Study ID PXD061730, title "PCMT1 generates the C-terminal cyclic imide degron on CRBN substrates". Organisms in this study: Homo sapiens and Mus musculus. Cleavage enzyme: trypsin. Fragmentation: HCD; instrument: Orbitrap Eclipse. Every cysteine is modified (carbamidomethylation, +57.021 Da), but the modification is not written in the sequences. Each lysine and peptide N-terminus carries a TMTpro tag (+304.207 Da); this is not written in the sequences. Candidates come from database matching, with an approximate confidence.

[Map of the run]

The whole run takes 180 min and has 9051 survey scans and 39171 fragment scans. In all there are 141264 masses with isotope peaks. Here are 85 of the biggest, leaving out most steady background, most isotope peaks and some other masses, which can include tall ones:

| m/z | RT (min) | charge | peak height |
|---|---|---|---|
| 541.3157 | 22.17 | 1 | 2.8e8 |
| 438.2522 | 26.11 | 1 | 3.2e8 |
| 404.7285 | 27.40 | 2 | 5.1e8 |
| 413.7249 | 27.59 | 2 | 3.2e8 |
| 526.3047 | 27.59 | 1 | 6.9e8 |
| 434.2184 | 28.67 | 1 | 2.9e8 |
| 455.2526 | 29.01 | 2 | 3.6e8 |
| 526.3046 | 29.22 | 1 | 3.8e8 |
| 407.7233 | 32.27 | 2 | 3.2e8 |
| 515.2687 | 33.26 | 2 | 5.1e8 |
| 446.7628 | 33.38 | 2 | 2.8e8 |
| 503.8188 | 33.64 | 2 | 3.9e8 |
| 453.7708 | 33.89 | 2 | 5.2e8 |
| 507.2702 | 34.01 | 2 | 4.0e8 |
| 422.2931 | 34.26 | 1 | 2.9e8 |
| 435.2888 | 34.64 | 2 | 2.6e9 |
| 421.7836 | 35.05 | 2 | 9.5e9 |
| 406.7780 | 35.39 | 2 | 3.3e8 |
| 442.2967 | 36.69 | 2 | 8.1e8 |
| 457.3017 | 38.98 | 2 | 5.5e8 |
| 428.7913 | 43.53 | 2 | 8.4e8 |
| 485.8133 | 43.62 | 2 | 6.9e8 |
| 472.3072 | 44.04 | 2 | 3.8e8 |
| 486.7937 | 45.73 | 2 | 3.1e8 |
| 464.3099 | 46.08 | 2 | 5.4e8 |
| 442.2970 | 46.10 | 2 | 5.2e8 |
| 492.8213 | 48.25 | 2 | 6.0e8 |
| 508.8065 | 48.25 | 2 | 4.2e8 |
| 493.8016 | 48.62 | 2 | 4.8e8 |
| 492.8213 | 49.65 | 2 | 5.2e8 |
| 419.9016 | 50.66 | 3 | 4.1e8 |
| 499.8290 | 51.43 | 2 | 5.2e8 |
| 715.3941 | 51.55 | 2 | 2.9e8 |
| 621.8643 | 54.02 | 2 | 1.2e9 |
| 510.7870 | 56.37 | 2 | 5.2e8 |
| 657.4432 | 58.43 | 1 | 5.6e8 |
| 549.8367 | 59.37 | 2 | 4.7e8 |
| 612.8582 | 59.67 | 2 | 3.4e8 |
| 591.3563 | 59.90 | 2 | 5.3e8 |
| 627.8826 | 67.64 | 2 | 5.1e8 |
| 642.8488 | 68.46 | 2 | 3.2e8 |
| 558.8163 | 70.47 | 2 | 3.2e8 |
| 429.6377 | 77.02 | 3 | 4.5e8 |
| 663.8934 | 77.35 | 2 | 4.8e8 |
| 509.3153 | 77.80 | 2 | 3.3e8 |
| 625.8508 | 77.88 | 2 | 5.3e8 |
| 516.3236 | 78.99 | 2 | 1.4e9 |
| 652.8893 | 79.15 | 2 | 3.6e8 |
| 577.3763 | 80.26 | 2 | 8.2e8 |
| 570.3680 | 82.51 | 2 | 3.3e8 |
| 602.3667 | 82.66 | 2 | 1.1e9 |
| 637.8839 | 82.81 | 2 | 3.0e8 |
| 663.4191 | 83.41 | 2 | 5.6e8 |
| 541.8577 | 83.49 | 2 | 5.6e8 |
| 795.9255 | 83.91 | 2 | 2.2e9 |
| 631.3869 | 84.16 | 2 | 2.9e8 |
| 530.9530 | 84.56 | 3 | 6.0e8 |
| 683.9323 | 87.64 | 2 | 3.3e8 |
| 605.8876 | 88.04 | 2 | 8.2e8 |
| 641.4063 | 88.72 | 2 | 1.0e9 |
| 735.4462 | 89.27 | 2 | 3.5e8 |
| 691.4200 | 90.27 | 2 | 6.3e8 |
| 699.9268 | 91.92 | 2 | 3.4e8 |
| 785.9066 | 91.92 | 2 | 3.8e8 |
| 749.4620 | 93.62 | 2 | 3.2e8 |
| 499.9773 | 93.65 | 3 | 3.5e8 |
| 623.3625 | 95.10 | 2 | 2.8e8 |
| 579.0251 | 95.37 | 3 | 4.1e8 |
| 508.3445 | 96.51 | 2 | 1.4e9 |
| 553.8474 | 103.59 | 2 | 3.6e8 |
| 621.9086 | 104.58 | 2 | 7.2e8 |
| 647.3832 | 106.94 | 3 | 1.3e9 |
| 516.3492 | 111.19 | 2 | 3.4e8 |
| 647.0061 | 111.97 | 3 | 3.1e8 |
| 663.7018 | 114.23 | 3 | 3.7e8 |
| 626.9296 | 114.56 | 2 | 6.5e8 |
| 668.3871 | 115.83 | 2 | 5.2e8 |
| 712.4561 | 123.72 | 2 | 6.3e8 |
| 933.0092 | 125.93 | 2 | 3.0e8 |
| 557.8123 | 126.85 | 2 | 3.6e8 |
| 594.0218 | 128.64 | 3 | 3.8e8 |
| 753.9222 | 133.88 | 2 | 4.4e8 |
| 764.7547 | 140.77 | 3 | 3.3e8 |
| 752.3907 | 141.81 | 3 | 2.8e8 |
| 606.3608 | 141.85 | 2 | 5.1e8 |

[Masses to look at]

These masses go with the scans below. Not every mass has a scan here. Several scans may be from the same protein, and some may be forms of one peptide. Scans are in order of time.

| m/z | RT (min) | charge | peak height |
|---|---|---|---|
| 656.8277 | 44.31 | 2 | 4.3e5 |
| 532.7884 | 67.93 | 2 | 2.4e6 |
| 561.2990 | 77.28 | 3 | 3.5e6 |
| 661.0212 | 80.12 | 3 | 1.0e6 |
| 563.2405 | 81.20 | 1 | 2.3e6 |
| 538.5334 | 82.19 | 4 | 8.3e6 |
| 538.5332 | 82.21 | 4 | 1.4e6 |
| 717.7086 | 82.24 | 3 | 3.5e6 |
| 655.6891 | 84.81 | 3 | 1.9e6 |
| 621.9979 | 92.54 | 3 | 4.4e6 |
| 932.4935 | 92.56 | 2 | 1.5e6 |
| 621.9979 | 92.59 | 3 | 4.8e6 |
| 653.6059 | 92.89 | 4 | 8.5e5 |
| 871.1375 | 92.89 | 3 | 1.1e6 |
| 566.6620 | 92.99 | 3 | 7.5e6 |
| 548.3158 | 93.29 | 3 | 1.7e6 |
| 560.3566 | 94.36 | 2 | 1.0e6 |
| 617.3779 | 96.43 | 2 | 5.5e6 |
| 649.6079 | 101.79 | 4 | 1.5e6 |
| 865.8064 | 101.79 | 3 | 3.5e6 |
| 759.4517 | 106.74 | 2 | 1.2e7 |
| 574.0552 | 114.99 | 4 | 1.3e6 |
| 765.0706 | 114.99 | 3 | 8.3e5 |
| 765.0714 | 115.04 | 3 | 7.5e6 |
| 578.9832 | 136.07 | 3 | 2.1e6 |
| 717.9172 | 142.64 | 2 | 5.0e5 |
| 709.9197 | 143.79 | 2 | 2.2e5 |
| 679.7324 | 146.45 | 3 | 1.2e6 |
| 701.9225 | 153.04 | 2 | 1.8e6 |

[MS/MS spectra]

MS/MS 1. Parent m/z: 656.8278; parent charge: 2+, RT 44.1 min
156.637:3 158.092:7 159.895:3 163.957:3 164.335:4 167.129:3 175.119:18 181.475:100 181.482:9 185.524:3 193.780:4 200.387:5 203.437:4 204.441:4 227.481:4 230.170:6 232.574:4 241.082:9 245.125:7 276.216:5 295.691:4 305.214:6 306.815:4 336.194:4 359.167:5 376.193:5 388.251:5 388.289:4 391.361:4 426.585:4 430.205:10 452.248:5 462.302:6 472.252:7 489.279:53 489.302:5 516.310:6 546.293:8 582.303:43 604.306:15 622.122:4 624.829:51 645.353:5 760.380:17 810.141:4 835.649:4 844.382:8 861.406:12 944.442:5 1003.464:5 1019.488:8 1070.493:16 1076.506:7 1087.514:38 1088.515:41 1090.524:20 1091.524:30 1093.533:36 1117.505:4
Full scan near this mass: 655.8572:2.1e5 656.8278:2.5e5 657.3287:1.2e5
Sequences that fit:
* M(ox)QEDLNSR (high)
Ion assignments:
y1-NH3	158.092
y1	175.119
y2-NH3	245.125
cleaved tag	305.214
y3-NH3	359.167
y3	376.193
b1	452.248
y4-NH3	472.252
y4	489.279
b2-CH4SO	516.310
y5	604.306
parent-CH4SO++	624.829
b3-CH4SO	645.353
b4-CH4SO	760.380
y7-NH3	844.382
y7	861.406

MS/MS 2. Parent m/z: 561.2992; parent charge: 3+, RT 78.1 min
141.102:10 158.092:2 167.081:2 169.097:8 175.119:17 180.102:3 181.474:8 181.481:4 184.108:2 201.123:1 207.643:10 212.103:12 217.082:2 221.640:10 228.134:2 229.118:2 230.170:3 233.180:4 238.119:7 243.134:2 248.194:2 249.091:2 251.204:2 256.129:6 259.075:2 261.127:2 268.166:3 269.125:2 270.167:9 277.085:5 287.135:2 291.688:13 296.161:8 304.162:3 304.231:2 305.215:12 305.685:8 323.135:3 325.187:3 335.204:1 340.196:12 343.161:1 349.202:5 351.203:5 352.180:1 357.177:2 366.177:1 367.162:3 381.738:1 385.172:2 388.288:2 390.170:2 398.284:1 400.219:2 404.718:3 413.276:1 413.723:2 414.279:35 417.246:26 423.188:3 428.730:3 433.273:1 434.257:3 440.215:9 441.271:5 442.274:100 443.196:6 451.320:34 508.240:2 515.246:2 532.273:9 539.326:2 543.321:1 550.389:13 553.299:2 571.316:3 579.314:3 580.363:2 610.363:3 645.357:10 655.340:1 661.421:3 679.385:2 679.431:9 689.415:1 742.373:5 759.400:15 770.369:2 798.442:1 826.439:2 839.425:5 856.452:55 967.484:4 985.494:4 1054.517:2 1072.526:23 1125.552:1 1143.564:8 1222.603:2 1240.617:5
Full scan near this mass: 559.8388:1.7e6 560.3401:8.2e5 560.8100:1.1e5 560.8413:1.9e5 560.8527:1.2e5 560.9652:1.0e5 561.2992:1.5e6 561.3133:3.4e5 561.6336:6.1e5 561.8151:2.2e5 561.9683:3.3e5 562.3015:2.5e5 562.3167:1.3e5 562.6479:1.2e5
Sequences that fit:
* HPASEPNLDLER (high)
Ion assignments:
int PA-CO	141.102
y1-NH3	158.092
int PA	169.097
y1	175.119
int PN-CO	184.108
int LD-CO	201.123
int PN	212.103
int SE	217.082
b1++	221.640
int NL	228.134
int LD	229.118
int PAS-H2O	238.119
int LE	243.134
int PAS	256.129
b2++	270.167
y2-NH3	287.135
y2	304.162
cleaved tag	305.215
b3++	305.685
int PNL	325.187
b4-H2O++	340.196
int NLD	343.161
b4++	349.202
int PASE	385.172
y3-NH3	400.219
b5-H2O++	404.718
b5++	413.723
a1	414.279
y3	417.246
y7++	428.730
int PNLD	440.215
b1	442.274
y4-NH3	515.246
y4	532.273
b2	539.326
int PNLDL	553.299
b3	610.363
y5	645.357
b4-H2O	679.385
y6-NH3	742.373
y6	759.400
a5	798.442
b5	826.439
y7-NH3	839.425
y7	856.452
y8-H2O	967.484
y8	985.494
y9-H2O	1054.517
y9	1072.526
y10-H2O	1125.552
y10	1143.564
y11-H2O	1222.603
y11	1240.617

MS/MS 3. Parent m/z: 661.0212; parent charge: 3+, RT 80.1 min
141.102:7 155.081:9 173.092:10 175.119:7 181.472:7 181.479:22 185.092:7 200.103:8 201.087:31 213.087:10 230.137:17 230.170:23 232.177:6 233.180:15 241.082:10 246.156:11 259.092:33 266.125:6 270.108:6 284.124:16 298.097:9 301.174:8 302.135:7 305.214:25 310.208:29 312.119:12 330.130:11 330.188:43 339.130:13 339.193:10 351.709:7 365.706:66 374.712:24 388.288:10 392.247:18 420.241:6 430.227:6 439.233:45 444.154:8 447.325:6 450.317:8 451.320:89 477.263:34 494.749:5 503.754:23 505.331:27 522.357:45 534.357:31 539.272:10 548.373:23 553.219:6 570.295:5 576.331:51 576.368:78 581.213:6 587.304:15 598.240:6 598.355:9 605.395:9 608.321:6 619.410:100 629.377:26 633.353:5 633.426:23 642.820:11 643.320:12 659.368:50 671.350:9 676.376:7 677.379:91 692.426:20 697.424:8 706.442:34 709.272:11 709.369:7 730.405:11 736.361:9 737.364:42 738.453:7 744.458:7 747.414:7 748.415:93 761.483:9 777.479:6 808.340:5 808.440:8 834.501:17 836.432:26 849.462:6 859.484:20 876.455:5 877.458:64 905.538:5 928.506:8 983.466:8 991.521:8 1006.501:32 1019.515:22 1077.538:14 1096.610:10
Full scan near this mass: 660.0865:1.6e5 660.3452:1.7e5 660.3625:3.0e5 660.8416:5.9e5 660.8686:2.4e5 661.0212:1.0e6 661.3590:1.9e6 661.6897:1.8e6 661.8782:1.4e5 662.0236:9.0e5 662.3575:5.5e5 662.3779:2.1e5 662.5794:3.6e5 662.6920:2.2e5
Sequences that fit:
* SLAPGECHQVM(ox)K (high)
Ion assignments:
cleaved tag	305.214
b1	392.247
y1	451.320
b2	505.331
y2-CH4SO	534.357
a3	548.373
b3	576.368
y2	598.355
y3-CH4SO	633.426
b9++	642.820
b9++ isotope	643.320
y3	697.424
y4-CH4SO	761.483
b6	859.484
a7	991.521
b7	1019.515

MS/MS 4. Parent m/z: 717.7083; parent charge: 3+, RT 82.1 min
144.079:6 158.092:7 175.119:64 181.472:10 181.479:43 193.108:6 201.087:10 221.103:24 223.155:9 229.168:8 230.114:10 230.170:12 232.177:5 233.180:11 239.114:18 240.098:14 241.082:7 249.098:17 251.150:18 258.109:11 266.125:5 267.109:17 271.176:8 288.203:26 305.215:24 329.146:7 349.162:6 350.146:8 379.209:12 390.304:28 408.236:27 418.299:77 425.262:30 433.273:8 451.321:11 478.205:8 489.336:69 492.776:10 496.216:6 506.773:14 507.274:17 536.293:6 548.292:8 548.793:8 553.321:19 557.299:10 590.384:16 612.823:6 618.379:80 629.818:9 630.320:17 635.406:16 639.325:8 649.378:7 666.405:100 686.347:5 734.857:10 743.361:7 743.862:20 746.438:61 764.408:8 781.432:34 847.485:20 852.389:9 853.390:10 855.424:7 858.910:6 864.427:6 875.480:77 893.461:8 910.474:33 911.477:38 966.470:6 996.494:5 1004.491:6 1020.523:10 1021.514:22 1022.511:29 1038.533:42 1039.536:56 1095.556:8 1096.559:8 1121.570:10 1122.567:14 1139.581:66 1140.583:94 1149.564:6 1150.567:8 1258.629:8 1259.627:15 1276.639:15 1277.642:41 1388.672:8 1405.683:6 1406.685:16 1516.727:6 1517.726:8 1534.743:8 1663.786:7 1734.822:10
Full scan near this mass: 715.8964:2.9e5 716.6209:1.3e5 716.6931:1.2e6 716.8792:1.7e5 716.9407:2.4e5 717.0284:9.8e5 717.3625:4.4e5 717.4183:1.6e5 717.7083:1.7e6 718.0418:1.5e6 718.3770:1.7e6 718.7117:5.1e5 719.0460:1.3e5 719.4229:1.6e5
Sequences that fit:
* IAEQEHTQEDLQHLR (high)
Ion assignments:
y1-NH3	158.092
y1	175.119
int AE	201.087
int HT-H2O	221.103
int HL-CO	223.155
int TQ	230.114
int HT	239.114
int EQ-H2O	240.098
int EH-H2O	249.098
int HL	251.150
int EQ	258.109
int QH	266.125
int EH	267.109
y2-NH3	271.176
y2	288.203
cleaved tag	305.215
int AEQ	329.146
int LQH	379.209
a1	390.304
y3-NH3	408.236
b1	418.299
y3	425.262
b2	489.336
int QEHT	496.216
b6++	506.773
b6++ isotope	507.274
y4-NH3	536.293
b7-H2O++	548.292
b7-H2O++ isotope	548.793
y4	553.321
b7++	557.299
a3	590.384
b3	618.379
y10-H2O++	629.818
y5-NH3	649.378
y5	666.405
b10++	743.361
b4	746.438
y6-NH3	764.408
y6	781.432
a5	847.485
b12-NH3++	855.424
b5	875.480
y7	910.474
y7 isotope	911.477
y8-H2O	1020.523
y8-NH3	1021.514
y8	1038.533
b7-NH3	1096.559
y9-H2O	1121.570
y9	1139.581
y10-H2O	1258.629
y10	1276.639
y11	1405.683
y12-NH3	1516.727
y12-NH3 isotope	1517.726

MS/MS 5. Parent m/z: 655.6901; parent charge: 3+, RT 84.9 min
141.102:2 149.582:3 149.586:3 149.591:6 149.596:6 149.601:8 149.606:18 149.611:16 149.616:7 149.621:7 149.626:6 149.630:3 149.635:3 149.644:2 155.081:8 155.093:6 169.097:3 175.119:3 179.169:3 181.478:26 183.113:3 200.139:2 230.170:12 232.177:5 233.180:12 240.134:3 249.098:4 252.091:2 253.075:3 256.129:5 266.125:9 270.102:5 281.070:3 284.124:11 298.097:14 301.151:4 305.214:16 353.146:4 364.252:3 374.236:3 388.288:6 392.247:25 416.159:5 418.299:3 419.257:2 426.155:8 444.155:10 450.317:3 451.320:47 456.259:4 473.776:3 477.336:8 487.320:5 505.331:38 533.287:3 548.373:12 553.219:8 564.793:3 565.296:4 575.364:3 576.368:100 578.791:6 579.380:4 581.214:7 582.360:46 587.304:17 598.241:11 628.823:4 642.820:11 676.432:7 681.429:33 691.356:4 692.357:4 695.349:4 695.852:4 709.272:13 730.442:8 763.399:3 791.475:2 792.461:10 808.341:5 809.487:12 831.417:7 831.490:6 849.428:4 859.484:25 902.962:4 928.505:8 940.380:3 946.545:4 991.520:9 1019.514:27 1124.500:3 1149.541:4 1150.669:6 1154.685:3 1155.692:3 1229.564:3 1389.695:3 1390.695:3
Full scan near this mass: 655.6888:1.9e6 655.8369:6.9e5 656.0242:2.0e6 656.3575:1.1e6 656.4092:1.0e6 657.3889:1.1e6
Compared with scan 3, this peptide measures about 15.99 Da lighter. Recurring here: that scan's b1, b2, b3, b6, b7, b9++ and y1. Moved by the same mass: that scan's y2 to 582.360, y3 to 681.429.
Sequences that fit:
* SLAPGECHQVMK (high)
Ion assignments:
int AP-CO	141.102
int PG	155.081
int AP	169.097
int HQ	266.125
int CH-CO	270.102
int PGE	284.124
int CH	298.097
cleaved tag	305.214
a1	364.252
b1	392.247
int CHQ	426.155
int PGEC	444.155
y1	451.320
y5++	473.776
a2	477.336
b2-H2O	487.320
b2	505.331
a3	548.373
b3	576.368
b8++	578.791
int PGECH	581.214
y2	582.360
b9++	642.820
y3	681.429
b10++	692.357
y9++	695.349
y9++ isotope	695.852
int PGECHQ	709.272
b5	730.442
y4-H2O	791.475
y4-NH3	792.461
y4	809.487
a6	831.490
b6	859.484
y5	946.545
a7	991.520
b7	1019.514
y9	1389.695
y9 isotope	1390.695

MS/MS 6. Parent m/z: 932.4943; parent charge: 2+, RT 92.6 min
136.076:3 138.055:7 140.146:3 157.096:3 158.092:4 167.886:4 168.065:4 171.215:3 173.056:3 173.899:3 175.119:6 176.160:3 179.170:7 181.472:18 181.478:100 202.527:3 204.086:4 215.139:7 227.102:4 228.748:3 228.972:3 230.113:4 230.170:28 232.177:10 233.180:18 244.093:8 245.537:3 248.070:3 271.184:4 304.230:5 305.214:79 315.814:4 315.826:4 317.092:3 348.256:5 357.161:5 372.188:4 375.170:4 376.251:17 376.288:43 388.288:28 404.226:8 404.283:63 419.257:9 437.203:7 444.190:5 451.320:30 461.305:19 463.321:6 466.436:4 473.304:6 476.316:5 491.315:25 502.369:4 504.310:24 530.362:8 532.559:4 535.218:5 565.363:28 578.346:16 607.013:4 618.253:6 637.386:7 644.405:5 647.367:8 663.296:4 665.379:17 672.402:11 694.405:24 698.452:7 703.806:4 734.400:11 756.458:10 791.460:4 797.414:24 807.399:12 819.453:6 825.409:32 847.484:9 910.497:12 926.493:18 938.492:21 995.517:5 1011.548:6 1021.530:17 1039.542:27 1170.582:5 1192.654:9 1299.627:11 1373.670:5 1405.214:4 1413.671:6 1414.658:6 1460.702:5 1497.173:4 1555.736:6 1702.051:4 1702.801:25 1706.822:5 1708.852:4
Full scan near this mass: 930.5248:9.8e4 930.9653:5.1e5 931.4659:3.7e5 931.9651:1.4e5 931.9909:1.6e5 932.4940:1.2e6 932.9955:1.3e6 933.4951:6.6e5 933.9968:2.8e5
Sequences that fit:
* VSSSCLTMENK (high)
Ion assignments:
cleaved tag	305.214
int CLT-H2O	357.161
int CLT	375.170
a1	376.288
b1	404.283
y1	451.320
a2	463.321
b2-H2O	473.304
b2	491.315
y2	565.363
b3	578.346
a4	637.386
b4-H2O	647.367
b4	665.379
y3	694.405
a5	797.414
b5-H2O	807.399
b5	825.409
a6	910.497
y5	926.493
b6	938.492
a7	1011.548
b7-H2O	1021.530
b7	1039.542
b8	1170.582
b9	1299.627
y9	1373.670
b10	1413.671
y10	1460.702

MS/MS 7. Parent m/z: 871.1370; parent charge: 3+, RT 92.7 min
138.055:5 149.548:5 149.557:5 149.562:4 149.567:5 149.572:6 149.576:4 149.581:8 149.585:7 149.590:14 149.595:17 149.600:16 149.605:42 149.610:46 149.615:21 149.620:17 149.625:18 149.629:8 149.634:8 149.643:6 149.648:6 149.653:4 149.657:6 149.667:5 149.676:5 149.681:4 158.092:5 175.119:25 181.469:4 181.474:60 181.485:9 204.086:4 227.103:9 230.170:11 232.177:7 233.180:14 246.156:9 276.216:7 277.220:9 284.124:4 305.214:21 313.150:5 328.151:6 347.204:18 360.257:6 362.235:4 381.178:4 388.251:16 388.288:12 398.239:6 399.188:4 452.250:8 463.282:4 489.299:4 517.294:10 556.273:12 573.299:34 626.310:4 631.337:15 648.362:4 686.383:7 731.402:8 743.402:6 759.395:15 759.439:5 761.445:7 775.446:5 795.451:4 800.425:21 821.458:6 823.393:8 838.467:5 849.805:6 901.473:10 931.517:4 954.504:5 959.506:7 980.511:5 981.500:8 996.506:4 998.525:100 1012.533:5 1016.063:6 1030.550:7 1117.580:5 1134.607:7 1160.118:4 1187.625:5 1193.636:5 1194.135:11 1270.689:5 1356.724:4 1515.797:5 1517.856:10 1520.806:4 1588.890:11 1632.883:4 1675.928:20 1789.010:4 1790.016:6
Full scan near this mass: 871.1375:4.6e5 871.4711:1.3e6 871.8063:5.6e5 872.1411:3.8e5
Sequences that fit:
* M(ox)ENQLSASKPTGGLPETAR (high)
Ion assignments:
y1-NH3	158.092
y1	175.119
y2	246.156
cleaved tag	305.214
int PTGG	313.150
int PET	328.151
y3	347.204
int PETA	399.188
b1	452.250
b2-CH4SO	517.294
y5-NH3	556.273
y5	573.299
b3-CH4SO	631.337
y6	686.383
y7	743.402
b4-CH4SO	759.395
y12++	759.439
y8	800.425
b4	823.393
y14++	838.467
parent-CH4SO+++	849.805
y9	901.473
b13-H2O++	954.504
b6-CH4SO	959.506
y10-H2O	980.511
y10-NH3	981.500
y10	998.525
y17++	1016.063
b7-CH4SO	1030.550
b8-CH4SO	1117.580
y12	1517.856
y13	1588.890
y14	1675.928
y15	1789.010
y15 isotope	1790.016

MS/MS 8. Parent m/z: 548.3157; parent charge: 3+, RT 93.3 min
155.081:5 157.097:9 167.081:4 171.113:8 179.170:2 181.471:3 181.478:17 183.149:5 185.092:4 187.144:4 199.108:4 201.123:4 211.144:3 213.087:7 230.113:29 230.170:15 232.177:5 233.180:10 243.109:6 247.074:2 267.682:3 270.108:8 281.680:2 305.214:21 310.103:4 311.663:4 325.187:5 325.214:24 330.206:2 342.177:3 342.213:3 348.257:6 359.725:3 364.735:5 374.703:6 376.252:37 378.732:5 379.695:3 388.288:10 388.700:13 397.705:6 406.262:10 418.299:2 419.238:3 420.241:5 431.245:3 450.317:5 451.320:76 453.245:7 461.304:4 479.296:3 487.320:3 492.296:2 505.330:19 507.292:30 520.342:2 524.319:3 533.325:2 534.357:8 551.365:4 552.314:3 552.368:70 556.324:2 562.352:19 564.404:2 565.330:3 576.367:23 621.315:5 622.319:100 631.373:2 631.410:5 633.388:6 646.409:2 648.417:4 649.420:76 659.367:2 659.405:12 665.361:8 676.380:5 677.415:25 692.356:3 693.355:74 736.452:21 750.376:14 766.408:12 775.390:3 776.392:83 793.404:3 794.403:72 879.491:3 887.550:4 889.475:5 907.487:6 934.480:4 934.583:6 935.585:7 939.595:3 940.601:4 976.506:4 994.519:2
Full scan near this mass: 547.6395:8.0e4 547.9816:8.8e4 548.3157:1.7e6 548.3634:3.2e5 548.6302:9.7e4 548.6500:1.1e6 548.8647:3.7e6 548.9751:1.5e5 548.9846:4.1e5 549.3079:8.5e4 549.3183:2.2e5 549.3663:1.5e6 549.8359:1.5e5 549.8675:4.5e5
Sequences that fit:
* AMDATLSPTK (high)
Ion assignments:
int SP-CO	157.097
int SP-H2O	167.081
int PT-CO	171.113
int SP	185.092
int PT	199.108
int LS	201.123
int MD	247.074
y2-H2O++	267.682
cleaved tag	305.214
y3++	325.214
a1	348.257
y4-H2O++	359.725
b1	376.252
y1	451.320
a2	479.296
b2	507.292
y2-H2O	534.357
y2	552.368
b3	622.319
y3-H2O	631.410
y3	649.420
a4	665.361
b4	693.355
y4	736.452
a5	766.408
b5-H2O	776.392
b5	794.403
a6	879.491
b6-H2O	889.475
b6	907.487
b7-H2O	976.506
b7	994.519

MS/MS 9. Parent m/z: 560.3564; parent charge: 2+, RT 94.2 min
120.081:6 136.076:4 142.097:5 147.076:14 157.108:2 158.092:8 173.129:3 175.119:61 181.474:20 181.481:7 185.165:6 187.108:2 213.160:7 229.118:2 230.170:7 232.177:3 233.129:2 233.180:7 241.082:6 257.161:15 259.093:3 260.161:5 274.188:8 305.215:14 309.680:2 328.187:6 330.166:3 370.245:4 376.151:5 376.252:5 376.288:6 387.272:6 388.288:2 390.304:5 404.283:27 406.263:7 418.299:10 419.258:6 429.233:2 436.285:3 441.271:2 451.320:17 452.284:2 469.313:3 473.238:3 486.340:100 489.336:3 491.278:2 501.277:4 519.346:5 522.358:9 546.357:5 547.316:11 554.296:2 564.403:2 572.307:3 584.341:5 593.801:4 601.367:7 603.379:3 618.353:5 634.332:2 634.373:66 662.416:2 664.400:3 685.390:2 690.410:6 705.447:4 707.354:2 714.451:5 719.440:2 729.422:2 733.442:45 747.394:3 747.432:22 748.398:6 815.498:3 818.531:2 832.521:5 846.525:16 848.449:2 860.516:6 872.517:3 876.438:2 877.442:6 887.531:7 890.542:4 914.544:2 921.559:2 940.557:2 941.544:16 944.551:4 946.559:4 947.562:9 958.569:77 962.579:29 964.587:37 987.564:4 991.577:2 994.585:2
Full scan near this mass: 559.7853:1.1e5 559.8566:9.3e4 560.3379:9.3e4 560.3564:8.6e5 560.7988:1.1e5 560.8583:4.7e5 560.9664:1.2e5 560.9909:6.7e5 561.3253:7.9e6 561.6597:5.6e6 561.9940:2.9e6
Sequences that fit:
* TIDVIVR (high)
Ion assignments:
y1-H2O	157.108
y1-NH3	158.092
y1	175.119
y2-NH3	257.161
y2	274.188
cleaved tag	305.215
int IDV	328.187
y3-NH3	370.245
y3	387.272
b1	406.263
int IDVI	441.271
y4-NH3	469.313
y4	486.340
b2	519.346
y5-NH3	584.341
y5	601.367
b3	634.373
a4	705.447
y6	714.451
b4	733.442
a5	818.531
b5	846.525

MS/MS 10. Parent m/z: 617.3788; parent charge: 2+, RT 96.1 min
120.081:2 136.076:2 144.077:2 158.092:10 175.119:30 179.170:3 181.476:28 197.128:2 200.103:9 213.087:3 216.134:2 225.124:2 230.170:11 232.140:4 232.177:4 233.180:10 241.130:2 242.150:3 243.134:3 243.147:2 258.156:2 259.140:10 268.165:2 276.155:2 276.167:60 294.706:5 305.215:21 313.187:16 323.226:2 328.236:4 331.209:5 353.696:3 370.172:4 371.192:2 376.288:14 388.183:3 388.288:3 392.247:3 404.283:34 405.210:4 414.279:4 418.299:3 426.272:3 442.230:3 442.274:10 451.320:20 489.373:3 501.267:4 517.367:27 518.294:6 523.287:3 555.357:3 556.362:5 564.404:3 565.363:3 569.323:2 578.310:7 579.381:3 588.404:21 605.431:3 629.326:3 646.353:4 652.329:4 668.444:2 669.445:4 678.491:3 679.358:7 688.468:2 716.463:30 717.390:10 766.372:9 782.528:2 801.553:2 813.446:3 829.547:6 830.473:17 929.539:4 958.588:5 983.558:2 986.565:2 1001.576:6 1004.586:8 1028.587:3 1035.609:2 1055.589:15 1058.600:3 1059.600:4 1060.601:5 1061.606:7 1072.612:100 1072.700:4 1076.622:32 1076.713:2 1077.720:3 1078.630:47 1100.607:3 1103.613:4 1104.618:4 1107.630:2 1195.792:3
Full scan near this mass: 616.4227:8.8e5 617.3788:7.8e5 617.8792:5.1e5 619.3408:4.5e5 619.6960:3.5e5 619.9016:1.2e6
Sequences that fit:
* VIAQLETR (high)
Ion assignments:
y1-NH3	158.092
y1	175.119
y2-H2O	258.156
y2-NH3	259.140
y2	276.167
cleaved tag	305.215
int IAQ	313.187
int QLE	371.192
a1	376.288
y3-NH3	388.183
b1	404.283
y3	405.210
int IAQL	426.272
int AQLE	442.230
a2	489.373
y4-NH3	501.267
b2	517.367
y4	518.294
b3	588.404
y5-NH3	629.326
y5	646.353
a4	688.468
b4	716.463
y6	717.390
a5	801.553
y7-NH3	813.446
b5	829.547
y7	830.473
b6	958.588

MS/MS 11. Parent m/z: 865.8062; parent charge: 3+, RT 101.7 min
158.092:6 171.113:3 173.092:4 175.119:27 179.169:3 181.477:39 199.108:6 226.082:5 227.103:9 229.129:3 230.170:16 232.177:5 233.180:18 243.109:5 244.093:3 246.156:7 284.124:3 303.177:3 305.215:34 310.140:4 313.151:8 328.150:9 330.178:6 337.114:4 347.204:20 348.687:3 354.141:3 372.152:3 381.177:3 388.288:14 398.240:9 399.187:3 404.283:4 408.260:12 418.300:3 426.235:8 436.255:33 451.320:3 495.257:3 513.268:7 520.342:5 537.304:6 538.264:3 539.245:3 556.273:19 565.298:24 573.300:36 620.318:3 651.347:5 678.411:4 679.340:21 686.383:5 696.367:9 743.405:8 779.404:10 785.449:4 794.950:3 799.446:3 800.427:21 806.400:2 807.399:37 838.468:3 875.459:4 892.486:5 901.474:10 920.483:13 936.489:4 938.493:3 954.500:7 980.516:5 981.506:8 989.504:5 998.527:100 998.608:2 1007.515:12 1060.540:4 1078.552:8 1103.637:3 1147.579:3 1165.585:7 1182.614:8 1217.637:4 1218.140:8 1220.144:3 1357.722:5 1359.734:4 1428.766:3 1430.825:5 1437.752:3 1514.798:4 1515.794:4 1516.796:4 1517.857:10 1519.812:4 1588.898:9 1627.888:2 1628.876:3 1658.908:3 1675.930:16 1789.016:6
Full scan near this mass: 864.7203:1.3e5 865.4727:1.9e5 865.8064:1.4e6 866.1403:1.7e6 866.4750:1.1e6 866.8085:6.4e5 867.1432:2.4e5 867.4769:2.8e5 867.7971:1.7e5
Compared with scan 7, this peptide measures about 15.99 Da lighter. Recurring here: that scan's y8, y9, y10, y12, y13, y14, y14++ and y15. Shifted by that mass: scan 7's b1 to 436.255, b4 to 807.399.
Sequences that fit:
* MENQLSASKPTGGLPETAR (high)
Ion assignments:
y1-NH3	158.092
int GL	171.113
int TA	173.092
y1	175.119
int PT	199.108
int EN-H2O	226.082
int PE	227.103
y2-NH3	229.129
int NQ	243.109
int EN	244.093
y2	246.156
cleaved tag	305.215
int PET-H2O	310.140
int PTGG	313.151
int PET	328.150
y3-NH3	330.178
y3	347.204
int ENQ-H2O	354.141
int ENQ	372.152
int PETA	399.187
a1	408.260
int PTGGL	426.235
b1	436.255
int SK	520.342
a2	537.304
y5-NH3	556.273
b2	565.298
y5	573.300
a3	651.347
int SASK	678.411
b3	679.340
y6	686.383
y7	743.405
a4	779.404
y13++	794.950
b9++	799.446
y8	800.427
b4	807.399
y14++	838.468
a5	892.486
y9	901.474
b5	920.483
y10-H2O	980.516
y10-NH3	981.506
b6-H2O	989.504
y10	998.527
b6	1007.515
b7-H2O	1060.540
b7	1078.552
b8-H2O	1147.579
b8	1165.585
y11	1430.825
y12	1517.857
y13	1588.898
y14-NH3	1658.908
y14	1675.930
y15	1789.016

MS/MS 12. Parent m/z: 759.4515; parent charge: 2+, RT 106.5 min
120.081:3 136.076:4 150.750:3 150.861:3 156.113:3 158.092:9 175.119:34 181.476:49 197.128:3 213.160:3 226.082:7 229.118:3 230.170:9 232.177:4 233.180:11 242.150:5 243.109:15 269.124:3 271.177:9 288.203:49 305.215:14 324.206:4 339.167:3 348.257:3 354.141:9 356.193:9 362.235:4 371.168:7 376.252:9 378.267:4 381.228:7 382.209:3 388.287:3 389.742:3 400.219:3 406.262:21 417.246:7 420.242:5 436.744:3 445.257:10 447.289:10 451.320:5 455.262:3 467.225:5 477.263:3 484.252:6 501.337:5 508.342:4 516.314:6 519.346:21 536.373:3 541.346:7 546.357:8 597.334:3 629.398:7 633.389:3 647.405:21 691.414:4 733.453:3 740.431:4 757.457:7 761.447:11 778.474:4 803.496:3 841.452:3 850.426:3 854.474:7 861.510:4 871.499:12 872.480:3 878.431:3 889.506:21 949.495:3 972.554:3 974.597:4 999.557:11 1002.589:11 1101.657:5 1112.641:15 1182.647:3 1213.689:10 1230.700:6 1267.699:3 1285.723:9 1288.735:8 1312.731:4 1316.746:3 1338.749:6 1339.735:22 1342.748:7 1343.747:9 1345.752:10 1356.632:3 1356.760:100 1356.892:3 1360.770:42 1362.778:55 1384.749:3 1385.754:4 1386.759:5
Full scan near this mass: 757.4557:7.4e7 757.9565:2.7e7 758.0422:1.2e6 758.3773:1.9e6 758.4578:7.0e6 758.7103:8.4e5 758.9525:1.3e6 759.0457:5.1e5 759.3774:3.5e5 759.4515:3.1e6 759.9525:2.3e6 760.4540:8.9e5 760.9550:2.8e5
Sequences that fit:
* TLQNQLVELR (high)
Ion assignments:
y1-NH3	158.092
y1	175.119
y2-NH3	271.177
y2	288.203
cleaved tag	305.215
int LQN	356.193
int QNQ	371.168
a1	378.267
y3-NH3	400.219
b1	406.262
y3	417.246
int NQLV	455.262
int LQNQ	484.252
b2-H2O	501.337
y4	516.314
b2	519.346
y5	629.398
b3	647.405
a4	733.453
y6-NH3	740.431
y6	757.457
b4	761.447
y7-NH3	854.474
a5	861.510
y7	871.499
b5-NH3	872.480
b5	889.506
a6	974.597
y8	999.557
b6	1002.589
b7	1101.657
y9	1112.641
b8	1230.700

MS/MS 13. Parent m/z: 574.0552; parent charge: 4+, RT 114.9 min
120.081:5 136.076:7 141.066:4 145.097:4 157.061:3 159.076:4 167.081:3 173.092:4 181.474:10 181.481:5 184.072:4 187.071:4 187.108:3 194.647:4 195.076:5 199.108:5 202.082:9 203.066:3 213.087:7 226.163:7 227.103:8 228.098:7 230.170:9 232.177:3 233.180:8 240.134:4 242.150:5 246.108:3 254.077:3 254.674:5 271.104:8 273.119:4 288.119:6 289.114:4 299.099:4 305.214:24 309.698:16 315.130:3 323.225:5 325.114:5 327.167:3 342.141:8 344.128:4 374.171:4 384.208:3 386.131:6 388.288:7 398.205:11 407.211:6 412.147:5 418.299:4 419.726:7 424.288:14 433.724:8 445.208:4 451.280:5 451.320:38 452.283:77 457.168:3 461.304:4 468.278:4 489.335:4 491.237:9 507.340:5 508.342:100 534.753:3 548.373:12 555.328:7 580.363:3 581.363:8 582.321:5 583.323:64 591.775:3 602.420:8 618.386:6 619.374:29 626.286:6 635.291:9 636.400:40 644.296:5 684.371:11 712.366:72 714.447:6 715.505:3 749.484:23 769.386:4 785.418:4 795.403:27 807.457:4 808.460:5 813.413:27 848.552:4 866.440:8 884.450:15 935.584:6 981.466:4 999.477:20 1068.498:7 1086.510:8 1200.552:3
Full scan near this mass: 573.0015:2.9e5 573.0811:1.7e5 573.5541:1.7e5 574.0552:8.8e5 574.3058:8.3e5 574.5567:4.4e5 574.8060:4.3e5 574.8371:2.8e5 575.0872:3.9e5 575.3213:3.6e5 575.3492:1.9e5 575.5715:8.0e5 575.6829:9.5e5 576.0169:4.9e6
Sequences that fit:
* FMETADSNSASVLQGK (high)
Ion assignments:
immonium F	120.081
int SA-H2O	141.066
int TA-CO	145.097
int SA	159.076
int TA	173.092
int SN-H2O	184.072
int AD	187.071
int SV	187.108
int SN	202.082
int DS	203.066
y1++	226.163
int SAS-H2O	228.098
int LQ	242.150
int SAS	246.108
y2++	254.674
int SNS-H2O	271.104
int NSA	273.119
int TAD	288.119
int SNS	289.114
cleaved tag	305.214
a1	424.288
y1	451.320
b1	452.283
y2	508.342
a2	555.328
b2	583.323
y3-H2O	618.386
y3-NH3	619.374
y3	636.400
a3	684.371
b3	712.366
y4	749.484
a4	785.418
b4-H2O	795.403
b4	813.413
y5	848.552
b5-H2O	866.440
b5	884.450
y6	935.584
b6-H2O	981.466
b6	999.477
b7-H2O	1068.498
b7	1086.510
b8	1200.552

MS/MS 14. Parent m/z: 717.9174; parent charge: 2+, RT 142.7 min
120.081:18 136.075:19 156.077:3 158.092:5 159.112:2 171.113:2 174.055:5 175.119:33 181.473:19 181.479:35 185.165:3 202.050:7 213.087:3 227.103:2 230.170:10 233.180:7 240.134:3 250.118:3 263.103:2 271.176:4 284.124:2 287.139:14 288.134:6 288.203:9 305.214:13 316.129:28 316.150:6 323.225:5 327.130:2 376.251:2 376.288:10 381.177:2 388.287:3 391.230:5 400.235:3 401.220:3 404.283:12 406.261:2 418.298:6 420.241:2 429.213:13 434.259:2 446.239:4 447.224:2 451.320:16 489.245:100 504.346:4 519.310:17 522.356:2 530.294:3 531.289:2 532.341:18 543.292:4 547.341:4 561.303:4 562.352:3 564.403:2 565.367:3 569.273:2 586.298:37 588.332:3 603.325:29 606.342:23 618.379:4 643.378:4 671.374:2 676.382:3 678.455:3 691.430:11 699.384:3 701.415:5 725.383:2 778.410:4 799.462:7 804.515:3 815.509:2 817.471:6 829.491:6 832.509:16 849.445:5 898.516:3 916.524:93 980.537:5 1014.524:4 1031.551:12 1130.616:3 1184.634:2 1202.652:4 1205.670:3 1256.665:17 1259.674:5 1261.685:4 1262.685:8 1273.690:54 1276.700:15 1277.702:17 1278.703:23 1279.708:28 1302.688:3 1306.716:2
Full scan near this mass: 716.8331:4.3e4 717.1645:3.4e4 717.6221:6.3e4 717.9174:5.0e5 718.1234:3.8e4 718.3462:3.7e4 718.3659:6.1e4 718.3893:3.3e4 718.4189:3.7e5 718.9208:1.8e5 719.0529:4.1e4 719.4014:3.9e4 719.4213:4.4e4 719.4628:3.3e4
Sequences that fit:
* VDSLIPW(diox)IR (fairly high)
Ion assignments:
y1-NH3	158.092
y1	175.119
y2-NH3	271.176
int PW(diox)-CO	288.134
y2	288.203
cleaved tag	305.214
int PW(diox)	316.129
int DSL	316.150
a1	376.288
b1	404.283
int IPW(diox)	429.213
y3-NH3	489.245
b2	519.310
y4-NH3	586.298
b3-H2O	588.332
y4	603.325
b3	606.342
y5-NH3	699.384
b4-H2O	701.415
a5	804.515
y6	829.491
b5	832.509
y7-H2O	898.516
y7	916.524
y8-NH3	1014.524
y8	1031.551

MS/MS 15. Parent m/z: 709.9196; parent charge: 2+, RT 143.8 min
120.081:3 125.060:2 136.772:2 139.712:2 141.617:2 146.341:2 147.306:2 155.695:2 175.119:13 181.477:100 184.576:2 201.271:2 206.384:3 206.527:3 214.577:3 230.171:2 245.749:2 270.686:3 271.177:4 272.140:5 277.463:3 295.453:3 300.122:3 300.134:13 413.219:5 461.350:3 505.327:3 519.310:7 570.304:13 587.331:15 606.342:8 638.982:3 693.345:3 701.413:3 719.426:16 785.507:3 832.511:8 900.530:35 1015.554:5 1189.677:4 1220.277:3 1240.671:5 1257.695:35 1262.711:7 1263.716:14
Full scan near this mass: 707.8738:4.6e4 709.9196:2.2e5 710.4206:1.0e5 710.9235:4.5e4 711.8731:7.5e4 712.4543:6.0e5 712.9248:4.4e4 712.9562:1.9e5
Compared with scan 14, the neutral mass is about 16.00 Da lighter. The peaks in common include that scan's b2, b3, b5 and y1. Shifted by that mass: scan 14's y4 to 587.331, y7 to 900.530, y8 to 1015.554.
Sequences that fit:
* VDSLIPW(ox)IR (low)
* VDSLIP(ox)WIR (very low)
Ion assignments for the leading candidate:
y1	175.119
y2-NH3	271.177
int IPW(ox)	413.219
b2	519.310
y4-NH3	570.304
y4	587.331
b3	606.342
parent-NH3++	701.413
b4	719.426
b5	832.511
y7	900.530
y8	1015.554

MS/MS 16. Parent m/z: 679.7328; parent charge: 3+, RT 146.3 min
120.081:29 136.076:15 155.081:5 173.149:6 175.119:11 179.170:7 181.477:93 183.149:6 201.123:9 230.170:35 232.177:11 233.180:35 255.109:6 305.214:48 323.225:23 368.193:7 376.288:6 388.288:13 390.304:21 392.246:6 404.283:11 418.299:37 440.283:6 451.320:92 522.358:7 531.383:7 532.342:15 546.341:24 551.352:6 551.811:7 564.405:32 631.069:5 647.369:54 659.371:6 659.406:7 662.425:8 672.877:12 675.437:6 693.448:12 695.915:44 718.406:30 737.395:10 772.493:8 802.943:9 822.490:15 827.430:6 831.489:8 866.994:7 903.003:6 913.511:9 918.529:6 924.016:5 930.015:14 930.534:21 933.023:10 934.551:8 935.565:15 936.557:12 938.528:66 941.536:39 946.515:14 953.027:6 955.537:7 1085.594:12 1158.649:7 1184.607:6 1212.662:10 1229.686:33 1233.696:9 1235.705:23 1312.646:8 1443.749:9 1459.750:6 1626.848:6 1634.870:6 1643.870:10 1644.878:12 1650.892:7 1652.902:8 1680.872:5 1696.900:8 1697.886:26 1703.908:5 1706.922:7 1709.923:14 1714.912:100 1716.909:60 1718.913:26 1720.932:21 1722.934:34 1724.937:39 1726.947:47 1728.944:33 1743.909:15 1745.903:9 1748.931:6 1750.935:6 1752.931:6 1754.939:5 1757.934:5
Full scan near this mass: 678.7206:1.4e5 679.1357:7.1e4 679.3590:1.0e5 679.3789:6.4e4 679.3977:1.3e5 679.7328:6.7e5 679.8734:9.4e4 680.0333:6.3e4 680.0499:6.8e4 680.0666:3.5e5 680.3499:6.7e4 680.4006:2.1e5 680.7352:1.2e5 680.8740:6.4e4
Sequences that fit:
* LNDALDRLEELK (high)
Ion assignments:
cleaved tag	305.214
a1	390.304
b1	418.299
y1	451.320
b2	532.342
y6++	546.341
b7++	551.811
y2	564.405
b3	647.369
b9++	672.877
y3-H2O	675.437
y3	693.448
y9++	695.915
b4	718.406
b10++	737.395
y4	822.490
b5	831.489
y5	935.565
b6	946.515
b7-NH3	1085.594

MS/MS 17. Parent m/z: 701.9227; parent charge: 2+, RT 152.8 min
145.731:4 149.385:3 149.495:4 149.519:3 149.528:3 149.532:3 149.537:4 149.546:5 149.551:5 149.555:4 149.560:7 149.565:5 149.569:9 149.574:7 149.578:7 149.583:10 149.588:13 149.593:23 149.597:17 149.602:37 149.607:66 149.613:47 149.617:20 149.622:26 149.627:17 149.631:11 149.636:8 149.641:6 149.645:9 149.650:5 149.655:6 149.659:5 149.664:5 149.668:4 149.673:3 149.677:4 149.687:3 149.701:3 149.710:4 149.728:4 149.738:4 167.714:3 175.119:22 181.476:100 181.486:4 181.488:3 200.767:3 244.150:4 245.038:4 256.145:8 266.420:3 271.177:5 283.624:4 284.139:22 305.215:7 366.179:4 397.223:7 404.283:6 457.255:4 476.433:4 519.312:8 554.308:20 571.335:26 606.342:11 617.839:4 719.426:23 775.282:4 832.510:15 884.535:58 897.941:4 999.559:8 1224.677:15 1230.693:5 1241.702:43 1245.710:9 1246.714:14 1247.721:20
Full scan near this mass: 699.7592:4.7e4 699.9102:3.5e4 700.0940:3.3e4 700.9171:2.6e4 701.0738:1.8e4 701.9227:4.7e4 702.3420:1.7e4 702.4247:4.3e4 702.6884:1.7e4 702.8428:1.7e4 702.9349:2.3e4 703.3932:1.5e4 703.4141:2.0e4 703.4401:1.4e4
Relative to scan 14, this peptide measures about 31.99 Da lighter. The peaks in common include scan 14's b1, b2, b3, b5 and y1. Shifted by that mass: scan 14's y4 to 571.335, y7 to 884.535, y8 to 999.559.
Sequences that fit:
* VDSLIPWIR (high)
Ion assignments:
y1	175.119
y2-NH3	271.177
cleaved tag	305.215
int IPW	397.223
b1	404.283
y3-NH3	457.255
b2	519.312
y4-NH3	554.308
y4	571.335
b3	606.342
b4	719.426
b5	832.510
y7	884.535
y8	999.559

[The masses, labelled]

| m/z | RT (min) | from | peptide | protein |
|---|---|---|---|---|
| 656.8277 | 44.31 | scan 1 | M(ox)QEDLNSR | Macf1 |
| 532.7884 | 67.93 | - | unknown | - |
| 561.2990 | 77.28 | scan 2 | HPASEPNLDLER | Macf1 |
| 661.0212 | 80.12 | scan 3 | SLAPGECHQVM(ox)K | Macf1 |
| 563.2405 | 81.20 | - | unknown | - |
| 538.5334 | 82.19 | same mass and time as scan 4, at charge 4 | IAEQEHTQEDLQHLR | Macf1 |
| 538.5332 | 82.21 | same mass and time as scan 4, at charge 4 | IAEQEHTQEDLQHLR | Macf1 |
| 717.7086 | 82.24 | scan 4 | IAEQEHTQEDLQHLR | Macf1 |
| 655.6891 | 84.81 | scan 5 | SLAPGECHQVMK | Macf1 |
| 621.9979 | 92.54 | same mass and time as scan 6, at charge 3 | VSSSCLTMENK | Macf1 |
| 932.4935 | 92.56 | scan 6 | VSSSCLTMENK | Macf1 |
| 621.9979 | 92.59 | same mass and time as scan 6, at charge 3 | VSSSCLTMENK | Macf1 |
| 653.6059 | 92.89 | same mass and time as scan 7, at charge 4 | M(ox)ENQLSASKPTGGLPETAR | Macf1 |
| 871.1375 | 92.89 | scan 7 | M(ox)ENQLSASKPTGGLPETAR | Macf1 |
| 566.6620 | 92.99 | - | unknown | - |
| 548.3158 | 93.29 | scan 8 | AMDATLSPTK | Macf1 |
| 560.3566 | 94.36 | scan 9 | TIDVIVR | Macf1 |
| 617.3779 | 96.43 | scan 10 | VIAQLETR | Macf1 |
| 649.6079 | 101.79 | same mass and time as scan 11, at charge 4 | MENQLSASKPTGGLPETAR | Macf1 |
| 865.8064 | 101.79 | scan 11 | MENQLSASKPTGGLPETAR | Macf1 |
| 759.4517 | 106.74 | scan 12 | TLQNQLVELR | Macf1 |
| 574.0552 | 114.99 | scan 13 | FMETADSNSASVLQGK | Macf1 |
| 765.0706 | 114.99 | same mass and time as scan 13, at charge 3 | FMETADSNSASVLQGK | Macf1 |
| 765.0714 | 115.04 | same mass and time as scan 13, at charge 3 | FMETADSNSASVLQGK | Macf1 |
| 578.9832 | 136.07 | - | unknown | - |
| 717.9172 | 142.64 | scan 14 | VDSLIPW(diox)IR | Macf1 |
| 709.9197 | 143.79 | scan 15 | VDSLIPW(ox)IR (uncertain) | Macf1, if the peptide is right |
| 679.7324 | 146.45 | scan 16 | LNDALDRLEELK | a variant or close relative of Macf1 |
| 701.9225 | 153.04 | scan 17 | VDSLIPWIR | Macf1 |

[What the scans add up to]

- Scans 1, 2, 3, 4, 5, 6, 7, 8, 9, 10, 11, 12, 13, 14, 16 and 17: 13 peptides of Microtubule-actin cross-linking factor 1, isoforms 1/2/3/4 (Macf1, Q9QXZ0) or of its close relatives. Scan 15 may belong here too.